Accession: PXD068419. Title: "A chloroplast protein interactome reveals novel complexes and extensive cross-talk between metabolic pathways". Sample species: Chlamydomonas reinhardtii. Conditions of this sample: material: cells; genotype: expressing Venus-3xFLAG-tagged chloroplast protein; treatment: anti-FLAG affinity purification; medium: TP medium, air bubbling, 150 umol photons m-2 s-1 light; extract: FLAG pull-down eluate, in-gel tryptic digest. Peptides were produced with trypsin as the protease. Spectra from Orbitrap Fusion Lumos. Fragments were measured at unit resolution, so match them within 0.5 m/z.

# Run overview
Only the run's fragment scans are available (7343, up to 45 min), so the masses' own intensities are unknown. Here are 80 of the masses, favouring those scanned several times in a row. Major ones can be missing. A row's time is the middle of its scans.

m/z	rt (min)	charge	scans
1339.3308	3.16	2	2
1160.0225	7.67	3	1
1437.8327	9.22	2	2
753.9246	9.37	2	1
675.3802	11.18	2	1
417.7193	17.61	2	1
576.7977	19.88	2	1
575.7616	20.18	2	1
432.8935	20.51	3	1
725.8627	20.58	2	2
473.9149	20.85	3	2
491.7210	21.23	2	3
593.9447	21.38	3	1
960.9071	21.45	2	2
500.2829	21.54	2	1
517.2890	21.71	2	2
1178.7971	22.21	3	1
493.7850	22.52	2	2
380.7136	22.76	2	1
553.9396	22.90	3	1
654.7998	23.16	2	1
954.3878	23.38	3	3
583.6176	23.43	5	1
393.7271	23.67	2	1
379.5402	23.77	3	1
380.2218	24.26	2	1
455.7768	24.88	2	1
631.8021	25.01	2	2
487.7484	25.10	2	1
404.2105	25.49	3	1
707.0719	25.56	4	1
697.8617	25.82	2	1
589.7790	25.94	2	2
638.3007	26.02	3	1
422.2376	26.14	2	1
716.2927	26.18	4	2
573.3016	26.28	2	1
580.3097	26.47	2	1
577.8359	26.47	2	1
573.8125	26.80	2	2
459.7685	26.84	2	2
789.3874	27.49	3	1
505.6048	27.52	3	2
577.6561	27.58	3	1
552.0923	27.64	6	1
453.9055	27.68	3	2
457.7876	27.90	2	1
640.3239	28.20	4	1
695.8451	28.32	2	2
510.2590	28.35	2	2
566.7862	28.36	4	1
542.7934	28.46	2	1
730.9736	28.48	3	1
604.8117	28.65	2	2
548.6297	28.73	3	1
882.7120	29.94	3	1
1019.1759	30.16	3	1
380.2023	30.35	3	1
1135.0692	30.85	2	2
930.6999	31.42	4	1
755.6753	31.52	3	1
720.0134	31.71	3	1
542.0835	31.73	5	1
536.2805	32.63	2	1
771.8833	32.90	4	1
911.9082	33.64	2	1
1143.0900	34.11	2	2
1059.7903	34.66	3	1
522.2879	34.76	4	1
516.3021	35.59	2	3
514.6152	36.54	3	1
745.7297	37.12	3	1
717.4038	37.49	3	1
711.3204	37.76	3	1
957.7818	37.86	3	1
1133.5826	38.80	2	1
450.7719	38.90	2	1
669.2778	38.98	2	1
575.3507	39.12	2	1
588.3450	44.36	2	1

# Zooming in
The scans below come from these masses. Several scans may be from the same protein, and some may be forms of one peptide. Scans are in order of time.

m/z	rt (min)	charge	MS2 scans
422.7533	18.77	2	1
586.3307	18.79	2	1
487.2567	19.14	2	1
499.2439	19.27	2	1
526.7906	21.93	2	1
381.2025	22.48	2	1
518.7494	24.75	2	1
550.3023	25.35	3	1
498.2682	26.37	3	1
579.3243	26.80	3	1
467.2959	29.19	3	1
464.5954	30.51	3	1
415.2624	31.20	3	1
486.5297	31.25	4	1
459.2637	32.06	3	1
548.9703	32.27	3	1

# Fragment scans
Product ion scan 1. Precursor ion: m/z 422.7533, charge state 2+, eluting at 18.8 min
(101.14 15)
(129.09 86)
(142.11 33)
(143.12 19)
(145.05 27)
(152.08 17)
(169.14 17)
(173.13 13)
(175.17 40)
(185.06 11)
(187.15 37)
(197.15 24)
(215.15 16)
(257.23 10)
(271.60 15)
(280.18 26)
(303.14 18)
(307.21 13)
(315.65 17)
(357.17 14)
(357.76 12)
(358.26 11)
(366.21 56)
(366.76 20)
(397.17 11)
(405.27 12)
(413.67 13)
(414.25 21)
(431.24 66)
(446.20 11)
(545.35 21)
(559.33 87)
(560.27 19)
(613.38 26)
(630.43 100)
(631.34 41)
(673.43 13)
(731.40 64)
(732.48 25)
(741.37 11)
Putative peptide: LTAKQQR
Conf.: strong
Source protein: Small ribosomal subunit protein bS18c (rps18, O20032)
Peaks accounted for: y1 at 175.17, a2 at 187.15, b2-H2O at 197.15, b2 at 215.15, y4 2+ at 280.18, y2 at 303.14, y5 2+ at 315.65, y6 2+ at 366.21, b4-NH3 at 397.17, parent-H2O 2+ at 413.67, y3 at 431.24, y4 at 559.33, y4 M+1 at 560.27, y5-NH3 at 613.38, y5 at 630.43, y5 M+1 at 631.34, y6 at 731.40, y6 M+1 at 732.48

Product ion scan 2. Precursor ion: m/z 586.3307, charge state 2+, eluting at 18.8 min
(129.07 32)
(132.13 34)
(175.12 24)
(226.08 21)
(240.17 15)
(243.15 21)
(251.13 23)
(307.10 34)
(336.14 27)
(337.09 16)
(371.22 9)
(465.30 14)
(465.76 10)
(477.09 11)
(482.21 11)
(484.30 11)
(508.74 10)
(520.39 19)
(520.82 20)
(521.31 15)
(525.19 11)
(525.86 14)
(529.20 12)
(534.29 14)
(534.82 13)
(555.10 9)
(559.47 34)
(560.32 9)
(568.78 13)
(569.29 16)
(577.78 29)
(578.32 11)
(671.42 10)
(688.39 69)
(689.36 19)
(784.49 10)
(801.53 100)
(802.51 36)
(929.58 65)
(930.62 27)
Putative peptide: NQKIEQQKR
Conf.: very strong
Source protein: Small ribosomal subunit protein bS18c (rps18, O20032)
Peaks accounted for: y1 at 175.12, b2-NH3 at 226.08, b2 at 243.15, b5 2+ at 307.10, b3 at 371.22, y7 2+ at 465.30, b4 at 484.30, y4 at 559.47, y4 M+1 at 560.32, y5-NH3 at 671.42, y5 at 688.39, y5 M+1 at 689.36, y6-NH3 at 784.49, y6 at 801.53, y6 M+1 at 802.51, y7 at 929.58, y7 M+1 at 930.62

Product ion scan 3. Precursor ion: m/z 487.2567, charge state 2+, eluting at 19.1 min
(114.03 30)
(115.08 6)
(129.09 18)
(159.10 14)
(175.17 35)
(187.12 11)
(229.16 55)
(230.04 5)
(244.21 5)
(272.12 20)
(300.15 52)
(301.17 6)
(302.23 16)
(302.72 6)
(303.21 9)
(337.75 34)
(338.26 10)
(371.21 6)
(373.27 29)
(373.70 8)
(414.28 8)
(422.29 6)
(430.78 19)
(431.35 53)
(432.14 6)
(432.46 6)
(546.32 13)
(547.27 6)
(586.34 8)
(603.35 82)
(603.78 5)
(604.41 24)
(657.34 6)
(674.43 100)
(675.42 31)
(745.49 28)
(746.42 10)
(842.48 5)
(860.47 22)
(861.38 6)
Putative peptide: [Acetyl]-ADAAGDKKR
Conf.: very strong
Source protein: Uncharacterized protein (CHLRE_08g360900v5, A8J493)
Peaks accounted for: b1 at 114.03, y1 at 175.17, b2 at 229.16, a3 at 272.12, b3 at 300.15, y5 2+ at 302.23, y2 at 303.21, y6 2+ at 337.75, b4 at 371.21, y7 2+ at 373.27, y3-NH3 at 414.28, y8 2+ at 430.78, y3 at 431.35, y4 at 546.32, y4 M+1 at 547.27, y5-NH3 at 586.34, y5 at 603.35, y6-NH3 at 657.34, y6 at 674.43, y6 M+1 at 675.42, y7 at 745.49, y7 M+1 at 746.42, y8-H2O at 842.48, y8 at 860.47, y8 M+1 at 861.38

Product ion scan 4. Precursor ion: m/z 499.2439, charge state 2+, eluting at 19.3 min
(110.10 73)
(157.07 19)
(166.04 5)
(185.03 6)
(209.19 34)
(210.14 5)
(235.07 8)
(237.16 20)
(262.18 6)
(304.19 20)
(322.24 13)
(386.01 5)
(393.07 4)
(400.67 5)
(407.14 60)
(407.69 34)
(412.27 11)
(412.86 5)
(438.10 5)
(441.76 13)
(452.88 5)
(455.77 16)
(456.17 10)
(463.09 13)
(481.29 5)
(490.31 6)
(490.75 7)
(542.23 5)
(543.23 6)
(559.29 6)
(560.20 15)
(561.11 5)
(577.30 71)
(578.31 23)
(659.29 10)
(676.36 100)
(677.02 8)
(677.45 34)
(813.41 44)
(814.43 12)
Putative peptide: SPHVNSNSR
Conf.: very strong
Source protein: Small ribosomal subunit protein uS10 domain-containing protein (CHLRE_03g195650v5, A8IWQ1)
Peaks accounted for: immonium H at 110.10, a2 or y1-H2O at 157.07, b2 at 185.03, y2 at 262.18, b3-H2O at 304.19, b3 at 322.24, y7 2+ at 407.14, b8 2+ at 412.27, y8 2+ at 455.77, parent-H2O 2+ at 490.31, y5-H2O at 559.29, y5-NH3 at 560.20, y5-NH3 M+1 at 561.11, y5 at 577.30, y5 M+1 at 578.31, y6-NH3 at 659.29, y6 at 676.36, y7 at 813.41, y7 M+1 at 814.43

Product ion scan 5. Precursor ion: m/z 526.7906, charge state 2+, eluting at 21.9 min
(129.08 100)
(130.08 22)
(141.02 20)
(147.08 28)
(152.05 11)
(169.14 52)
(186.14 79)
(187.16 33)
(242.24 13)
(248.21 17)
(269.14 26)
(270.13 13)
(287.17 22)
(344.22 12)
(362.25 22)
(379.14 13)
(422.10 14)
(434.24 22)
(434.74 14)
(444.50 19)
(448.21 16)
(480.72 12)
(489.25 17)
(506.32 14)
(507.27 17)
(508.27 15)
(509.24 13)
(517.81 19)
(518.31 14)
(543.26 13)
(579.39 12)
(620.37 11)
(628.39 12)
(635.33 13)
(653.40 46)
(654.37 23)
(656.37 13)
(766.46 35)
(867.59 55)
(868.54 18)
Putative peptide: GQTLKYNTK
Conf.: very strong
Source protein: 60S ribosomal protein L13 (CHLRE_14g630100v5, A8IUV7)
Peaks accounted for: y1-H2O at 129.08, y1 at 147.08, b2-NH3 at 169.14, b2 at 186.14, y2 at 248.21, b3-H2O at 269.14, b3 at 287.17, y3-H2O at 344.22, y3 at 362.25, y7 2+ at 434.24, y4-H2O at 507.27, parent-H2O 2+ at 517.81, y5 at 653.40, y5 M+1 at 654.37, y6 at 766.46, y7 at 867.59, y7 M+1 at 868.54

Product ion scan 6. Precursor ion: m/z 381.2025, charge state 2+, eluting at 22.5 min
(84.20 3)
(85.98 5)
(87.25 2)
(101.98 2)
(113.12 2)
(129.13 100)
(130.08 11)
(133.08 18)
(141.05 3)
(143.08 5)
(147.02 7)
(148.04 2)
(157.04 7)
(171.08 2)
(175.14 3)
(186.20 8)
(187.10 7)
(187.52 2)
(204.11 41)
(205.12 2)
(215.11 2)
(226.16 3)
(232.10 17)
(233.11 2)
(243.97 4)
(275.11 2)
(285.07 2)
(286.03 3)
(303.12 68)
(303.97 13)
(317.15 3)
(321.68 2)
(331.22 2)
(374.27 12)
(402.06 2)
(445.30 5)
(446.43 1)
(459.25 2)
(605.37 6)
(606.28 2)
Putative peptide: GVC[Carbamidomethyl]AAVGK
Conf.: very strong
Source protein: Ribosomal eL28/Mak16 domain-containing protein (CHLRE_11g467578v5, A0A2K3D7C4)
Peaks accounted for: a2 at 129.13, y1 at 147.02, b2 at 157.04, y2-H2O at 186.20, y2 at 204.11, y3 at 303.12, b3 at 317.15, y4 at 374.27, y5 at 445.30, y5 M+1 at 446.43, b5 at 459.25, y6 at 605.37, y6 M+1 at 606.28

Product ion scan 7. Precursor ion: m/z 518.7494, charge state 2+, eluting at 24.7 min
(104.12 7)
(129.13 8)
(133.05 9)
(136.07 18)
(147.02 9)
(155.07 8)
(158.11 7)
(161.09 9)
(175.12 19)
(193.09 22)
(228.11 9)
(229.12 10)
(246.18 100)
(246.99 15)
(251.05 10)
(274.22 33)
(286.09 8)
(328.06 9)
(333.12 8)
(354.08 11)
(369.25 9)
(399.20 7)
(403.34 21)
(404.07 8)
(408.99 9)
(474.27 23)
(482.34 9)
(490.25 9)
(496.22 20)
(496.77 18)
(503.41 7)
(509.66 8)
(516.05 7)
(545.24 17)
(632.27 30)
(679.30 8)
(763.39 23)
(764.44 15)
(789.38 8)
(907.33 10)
Putative peptide: C[Carbamidomethyl]LMSAAANAK
Conf.: very strong
Source protein: Large ribosomal subunit protein uL22c (ERY2, Q84U21)
Peaks accounted for: immonium M at 104.12, y1-H2O at 129.13, a1 at 133.05, y1 at 147.02, a2 at 246.18, b2 at 274.22, y4 at 403.34, y5 or b4-H2O at 474.27, parent-H2O 2+ at 509.66, y6 or b5-H2O at 545.24, y7 at 632.27, y8 at 763.39

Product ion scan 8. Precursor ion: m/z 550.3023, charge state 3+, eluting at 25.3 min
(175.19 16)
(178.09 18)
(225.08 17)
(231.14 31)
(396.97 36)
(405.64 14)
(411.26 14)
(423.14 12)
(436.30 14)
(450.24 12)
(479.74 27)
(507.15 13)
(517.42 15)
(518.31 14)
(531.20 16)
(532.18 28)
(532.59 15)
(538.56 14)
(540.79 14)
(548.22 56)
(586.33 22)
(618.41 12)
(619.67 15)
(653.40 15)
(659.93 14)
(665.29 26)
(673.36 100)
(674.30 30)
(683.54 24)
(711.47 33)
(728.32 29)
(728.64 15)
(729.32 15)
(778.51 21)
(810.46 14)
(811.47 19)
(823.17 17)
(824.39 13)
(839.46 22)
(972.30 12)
Putative peptide: RYIDYKHSGLLQR
Conf.: very strong
Source protein: Small ribosomal subunit protein bS18c (rps18, O20032)
Peaks accounted for: y1 at 175.19, y7-H2O 2+ at 396.97, y7 2+ at 405.64, b6-H2O 2+ at 411.26, b7-H2O 2+ at 479.74, b4-NH3 at 531.20, b8 2+ at 532.18, b4 at 548.22, y5 at 586.33, y6 at 673.36, y6 M+1 at 674.30, b5 at 711.47, y7 at 810.46, b6 at 839.46

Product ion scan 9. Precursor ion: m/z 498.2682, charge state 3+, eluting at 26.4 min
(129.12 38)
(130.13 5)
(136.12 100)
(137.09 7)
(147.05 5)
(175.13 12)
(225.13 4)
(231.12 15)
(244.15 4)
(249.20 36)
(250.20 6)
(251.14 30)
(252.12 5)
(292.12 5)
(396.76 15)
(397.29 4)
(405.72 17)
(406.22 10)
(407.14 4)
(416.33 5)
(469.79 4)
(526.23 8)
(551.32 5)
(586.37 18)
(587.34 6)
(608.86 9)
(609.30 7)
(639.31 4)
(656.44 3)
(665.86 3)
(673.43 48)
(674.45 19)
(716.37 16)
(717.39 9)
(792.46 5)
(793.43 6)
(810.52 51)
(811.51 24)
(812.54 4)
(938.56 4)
Against scan 8, this peptide measures about 156.10 Da lighter. The peaks in common include scan 8's y1, y5, y6, y7 and y7 2+.
Putative peptide: YIDYKHSGLLQR
Conf.: very strong
Source protein: Small ribosomal subunit protein bS18c (rps18, O20032)
Peaks accounted for: immonium Y at 136.12, y1 at 175.13, a2 at 249.20, y7-H2O 2+ at 396.76, y7 2+ at 405.72, y3 at 416.33, y8 2+ at 469.79, y9 2+ at 551.32, y5 at 586.37, y5 M+1 at 587.34, y10 2+ at 608.86, y11 2+ at 665.86, y6 at 673.43, y6 M+1 at 674.45, y7-NH3 at 793.43, y7 at 810.52, y7 M+1 at 811.51, y8 at 938.56

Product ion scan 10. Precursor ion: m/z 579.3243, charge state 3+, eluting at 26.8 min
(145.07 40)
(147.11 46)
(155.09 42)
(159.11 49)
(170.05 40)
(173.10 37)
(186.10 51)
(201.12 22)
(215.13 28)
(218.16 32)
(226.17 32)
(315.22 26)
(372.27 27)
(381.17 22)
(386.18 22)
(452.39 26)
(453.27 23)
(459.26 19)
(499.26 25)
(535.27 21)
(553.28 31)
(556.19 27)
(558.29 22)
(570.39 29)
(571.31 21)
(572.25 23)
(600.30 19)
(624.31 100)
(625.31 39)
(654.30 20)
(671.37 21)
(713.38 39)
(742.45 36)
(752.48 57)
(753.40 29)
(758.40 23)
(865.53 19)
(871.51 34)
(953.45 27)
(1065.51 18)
Putative peptide: ATAGKELAEIKATAYAK
Conf.: very strong
Source protein: 60S ribosomal protein L13 (CHLRE_14g630100v5, A8IUV7)
Peaks accounted for: a2 at 145.07, y1 at 147.11, b2-H2O at 155.09, b2 at 173.10, y2-NH3 at 201.12, b5 2+ at 215.13, y2 at 218.16, b3-H2O at 226.17, y3 at 381.17, y4 at 452.39, y5-H2O at 535.27, y5 at 553.28, b6 at 558.29, y6 at 624.31, y6 M+1 at 625.31, y12 2+ or b7-NH3 at 654.30, b7 at 671.37, b8 at 742.45, y7 at 752.48, y7 M+1 at 753.40, y8 at 865.53, b9 at 871.51, y10 at 1065.51

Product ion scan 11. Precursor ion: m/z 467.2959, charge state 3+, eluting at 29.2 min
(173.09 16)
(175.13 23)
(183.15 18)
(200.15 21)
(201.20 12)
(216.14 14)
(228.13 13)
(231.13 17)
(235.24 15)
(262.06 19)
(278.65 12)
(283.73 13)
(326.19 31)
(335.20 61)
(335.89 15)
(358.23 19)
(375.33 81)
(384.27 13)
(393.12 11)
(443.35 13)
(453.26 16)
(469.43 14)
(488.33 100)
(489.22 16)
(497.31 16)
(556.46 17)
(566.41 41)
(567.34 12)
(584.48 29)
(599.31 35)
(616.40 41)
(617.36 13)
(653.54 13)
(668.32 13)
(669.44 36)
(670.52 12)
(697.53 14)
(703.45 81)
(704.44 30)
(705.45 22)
Putative peptide: RKVLSLSQILSR
Conf.: very strong
Source protein: Small ribosomal subunit protein bS18c (rps18, O20032)
Peaks accounted for: y1 at 175.13, y3-NH3 at 358.23, y3 at 375.33, b3 at 384.27, b7 2+ at 393.12, y4 at 488.33, y4 M+1 at 489.22, b4 at 497.31, a5 at 556.46, b5-H2O at 566.41, b5 at 584.48, y5 at 616.40, y5 M+1 at 617.36, b6 at 697.53, y6 at 703.45, y6 M+1 at 704.44

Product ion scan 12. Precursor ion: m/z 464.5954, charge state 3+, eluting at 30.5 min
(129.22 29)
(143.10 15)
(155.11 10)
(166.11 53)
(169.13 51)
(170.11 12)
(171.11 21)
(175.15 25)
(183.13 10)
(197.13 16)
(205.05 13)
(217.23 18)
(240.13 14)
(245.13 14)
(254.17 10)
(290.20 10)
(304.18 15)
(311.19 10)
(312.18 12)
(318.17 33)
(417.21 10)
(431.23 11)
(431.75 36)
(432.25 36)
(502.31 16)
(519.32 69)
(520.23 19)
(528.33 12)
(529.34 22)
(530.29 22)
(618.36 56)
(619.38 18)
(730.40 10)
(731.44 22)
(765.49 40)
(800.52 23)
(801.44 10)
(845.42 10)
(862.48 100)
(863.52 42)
Putative peptide: VM[Oxidation]GLLPFVSKER
Conf.: very strong
Source protein: Small ribosomal subunit protein bS18c (rps18, O20032)
Peaks accounted for: y1 at 175.15, y2 or b3 at 304.18, b4 at 417.21, y7 2+ at 431.75, y3 at 432.25, y4-NH3 or a5 at 502.31, y4 at 519.32, y4 M+1 at 520.23, b5 at 530.29, y5 at 618.36, y5 M+1 at 619.38, y6 at 765.49, y7 at 862.48, y7 M+1 at 863.52

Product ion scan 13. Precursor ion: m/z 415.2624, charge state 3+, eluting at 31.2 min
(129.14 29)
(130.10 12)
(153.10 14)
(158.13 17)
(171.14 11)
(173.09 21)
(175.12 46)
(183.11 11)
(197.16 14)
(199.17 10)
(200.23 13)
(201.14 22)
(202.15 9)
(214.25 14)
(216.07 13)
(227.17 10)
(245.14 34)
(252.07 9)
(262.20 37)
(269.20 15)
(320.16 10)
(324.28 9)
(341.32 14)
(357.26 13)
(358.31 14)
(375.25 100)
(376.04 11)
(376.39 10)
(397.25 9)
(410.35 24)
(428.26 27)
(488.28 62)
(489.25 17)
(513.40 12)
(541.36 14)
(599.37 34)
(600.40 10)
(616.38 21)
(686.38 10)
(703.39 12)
Relative to scan 11, the neutral mass is about 156.10 Da lighter. Recurring here: scan 11's y1, y3, y4, y5 and y6. Shifted by that mass: that scan's b4 to 341.32 (b3 here), b5 to 428.26 (b4 here), b6 to 541.36 (b5 here).
Putative peptide: KVLSLSQILSR
Conf.: very strong
Source protein: Small ribosomal subunit protein bS18c (rps18, O20032)
Peaks accounted for: y1-NH3 at 158.13, b3 2+ at 171.14, y1 at 175.12, a2 at 200.23, y2-NH3 or y4 2+ at 245.14, y2 at 262.20, b3-NH3 at 324.28, b3 at 341.32, y3-H2O at 357.26, y3 at 375.25, b4 at 428.26, y4 at 488.28, y4 M+1 at 489.25, b5 at 541.36, y5-NH3 at 599.37, y5-NH3 M+1 at 600.40, y5 at 616.38, y6-NH3 at 686.38, y6 at 703.39

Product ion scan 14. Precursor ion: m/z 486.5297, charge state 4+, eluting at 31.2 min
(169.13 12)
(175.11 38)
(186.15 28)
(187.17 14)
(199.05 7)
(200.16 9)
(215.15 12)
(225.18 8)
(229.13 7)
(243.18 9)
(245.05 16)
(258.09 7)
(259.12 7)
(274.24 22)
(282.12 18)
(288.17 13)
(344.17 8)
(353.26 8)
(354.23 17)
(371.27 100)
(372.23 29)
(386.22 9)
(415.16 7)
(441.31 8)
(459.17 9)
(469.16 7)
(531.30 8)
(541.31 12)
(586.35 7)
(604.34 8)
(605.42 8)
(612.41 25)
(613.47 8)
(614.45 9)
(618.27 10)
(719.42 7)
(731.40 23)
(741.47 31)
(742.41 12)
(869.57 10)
Putative peptide: IGKGFTLDELKEAGIPVR
Conf.: very strong
Source protein: 60S ribosomal protein L13 (CHLRE_14g630100v5, A8IUV7)
Peaks accounted for: y1 at 175.11, y3 2+ at 186.15, y2 at 274.24, b3-NH3 at 282.12, y3-H2O at 353.26, y3-NH3 at 354.23, y3 at 371.27, y3 M+1 at 372.23, y5 at 541.31, b6-H2O at 586.35, b6 at 604.34, y6 at 612.41, y6 M+1 at 613.47, y7 at 741.47, y7 M+1 at 742.41, y8 at 869.57

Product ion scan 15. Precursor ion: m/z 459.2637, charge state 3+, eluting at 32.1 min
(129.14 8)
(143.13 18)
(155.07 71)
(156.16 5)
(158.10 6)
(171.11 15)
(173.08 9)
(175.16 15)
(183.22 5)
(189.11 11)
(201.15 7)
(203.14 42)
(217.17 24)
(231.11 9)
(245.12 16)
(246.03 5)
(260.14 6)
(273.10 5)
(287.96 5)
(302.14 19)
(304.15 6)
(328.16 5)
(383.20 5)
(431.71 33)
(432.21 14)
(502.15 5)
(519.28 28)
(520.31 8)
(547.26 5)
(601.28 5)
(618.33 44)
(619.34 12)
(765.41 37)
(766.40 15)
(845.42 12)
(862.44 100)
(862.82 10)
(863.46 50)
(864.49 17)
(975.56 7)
Relative to scan 12, this peptide measures about 16.00 Da lighter. Shared peaks include scan 12's y1, y3, y4, y5, y6, y7 and y7 2+.
Putative peptide: VMGLLPFVSKER
Conf.: very strong
Source protein: Small ribosomal subunit protein bS18c (rps18, O20032)
Peaks accounted for: y1-NH3 at 158.10, y1 at 175.16, b4 2+ at 201.15, a2 at 203.14, b2 at 231.11, y2 at 304.15, y7 2+ at 431.71, y3 at 432.21, y4 at 519.28, y4 M+1 at 520.31, y5 at 618.33, y5 M+1 at 619.34, y6 at 765.41, y6 M+1 at 766.40, y7-NH3 at 845.42, y7 at 862.44, y8 at 975.56

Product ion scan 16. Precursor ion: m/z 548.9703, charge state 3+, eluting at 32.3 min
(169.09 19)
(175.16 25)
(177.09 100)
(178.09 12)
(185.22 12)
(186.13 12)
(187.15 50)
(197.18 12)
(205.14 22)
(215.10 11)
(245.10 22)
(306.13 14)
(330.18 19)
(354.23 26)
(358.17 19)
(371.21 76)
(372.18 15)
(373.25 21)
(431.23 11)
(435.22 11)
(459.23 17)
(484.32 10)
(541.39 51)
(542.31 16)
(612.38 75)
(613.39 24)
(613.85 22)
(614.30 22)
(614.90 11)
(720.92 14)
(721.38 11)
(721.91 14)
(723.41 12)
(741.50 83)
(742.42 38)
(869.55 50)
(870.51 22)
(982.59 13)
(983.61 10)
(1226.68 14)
Against scan 14, the neutral mass is about 298.20 Da lighter. The peaks in common include that scan's y1, y3 2+, y5, y6, y7 and y8. Moved by the same mass: scan 14's b6 to 306.13 (b3 here).
Putative peptide: GFTLDELKEAGIPVR
Conf.: very strong
Source protein: 60S ribosomal protein L13 (CHLRE_14g630100v5, A8IUV7)
Peaks accounted for: y1 at 175.16, a2 at 177.09, y3 2+ at 186.13, b2-H2O at 187.15, b2 at 205.14, b3 at 306.13, y3-NH3 at 354.23, y3 or y7 2+ at 371.21, y8 2+ at 435.22, y4 at 484.32, y5 at 541.39, y5 M+1 at 542.31, y6 at 612.38, y6 M+1 at 613.39, y11 2+ at 613.85, y13 2+ at 720.92, y7-H2O at 723.41, y7 at 741.50, y7 M+1 at 742.42, y8 at 869.55, y8 M+1 at 870.51, y9 at 982.59, y9 M+1 at 983.61, y11 at 1226.68

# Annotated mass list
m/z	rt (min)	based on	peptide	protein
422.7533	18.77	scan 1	LTAKQQR	rps18
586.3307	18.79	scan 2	NQKIEQQKR	rps18
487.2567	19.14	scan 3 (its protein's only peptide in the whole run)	[Acetyl]-ADAAGDKKR	Uncharacterized protein (A8J493) (rests on one peptide)
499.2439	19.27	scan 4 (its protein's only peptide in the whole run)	SPHVNSNSR	Small ribosomal subunit protein uS10 domain-containing protein (A8IWQ1) (rests on one peptide)
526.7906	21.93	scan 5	GQTLKYNTK	60S ribosomal protein L13 (A8IUV7)
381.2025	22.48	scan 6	GVC[Carbamidomethyl]AAVGK	Ribosomal eL28/Mak16 domain-containing protein (A0A2K3D7C4)
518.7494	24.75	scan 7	C[Carbamidomethyl]LMSAAANAK	ERY2
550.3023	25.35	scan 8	RYIDYKHSGLLQR	rps18
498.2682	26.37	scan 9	YIDYKHSGLLQR	rps18
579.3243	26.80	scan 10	ATAGKELAEIKATAYAK	60S ribosomal protein L13 (A8IUV7)
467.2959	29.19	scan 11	RKVLSLSQILSR	rps18
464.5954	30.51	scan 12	VM[Oxidation]GLLPFVSKER	rps18
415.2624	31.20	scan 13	KVLSLSQILSR	rps18
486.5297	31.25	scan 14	IGKGFTLDELKEAGIPVR	60S ribosomal protein L13 (A8IUV7)
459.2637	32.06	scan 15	VMGLLPFVSKER	rps18
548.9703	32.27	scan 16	GFTLDELKEAGIPVR	60S ribosomal protein L13 (A8IUV7)

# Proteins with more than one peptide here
- Scans 1, 2, 8, 9, 11, 12, 13 and 15: 7 peptides of Small ribosomal subunit protein bS18c (rps18, O20032). These scans cover residues 23-34, 40-48, 77-89, 105-111 and 122-133 of its 137 residues.
- Scans 5, 10, 14 and 16: 4 peptides of 60S ribosomal protein L13 (CHLRE_14g630100v5, A8IUV7). These scans cover residues 60-68, 71-88 and 175-191 of its 218 residues.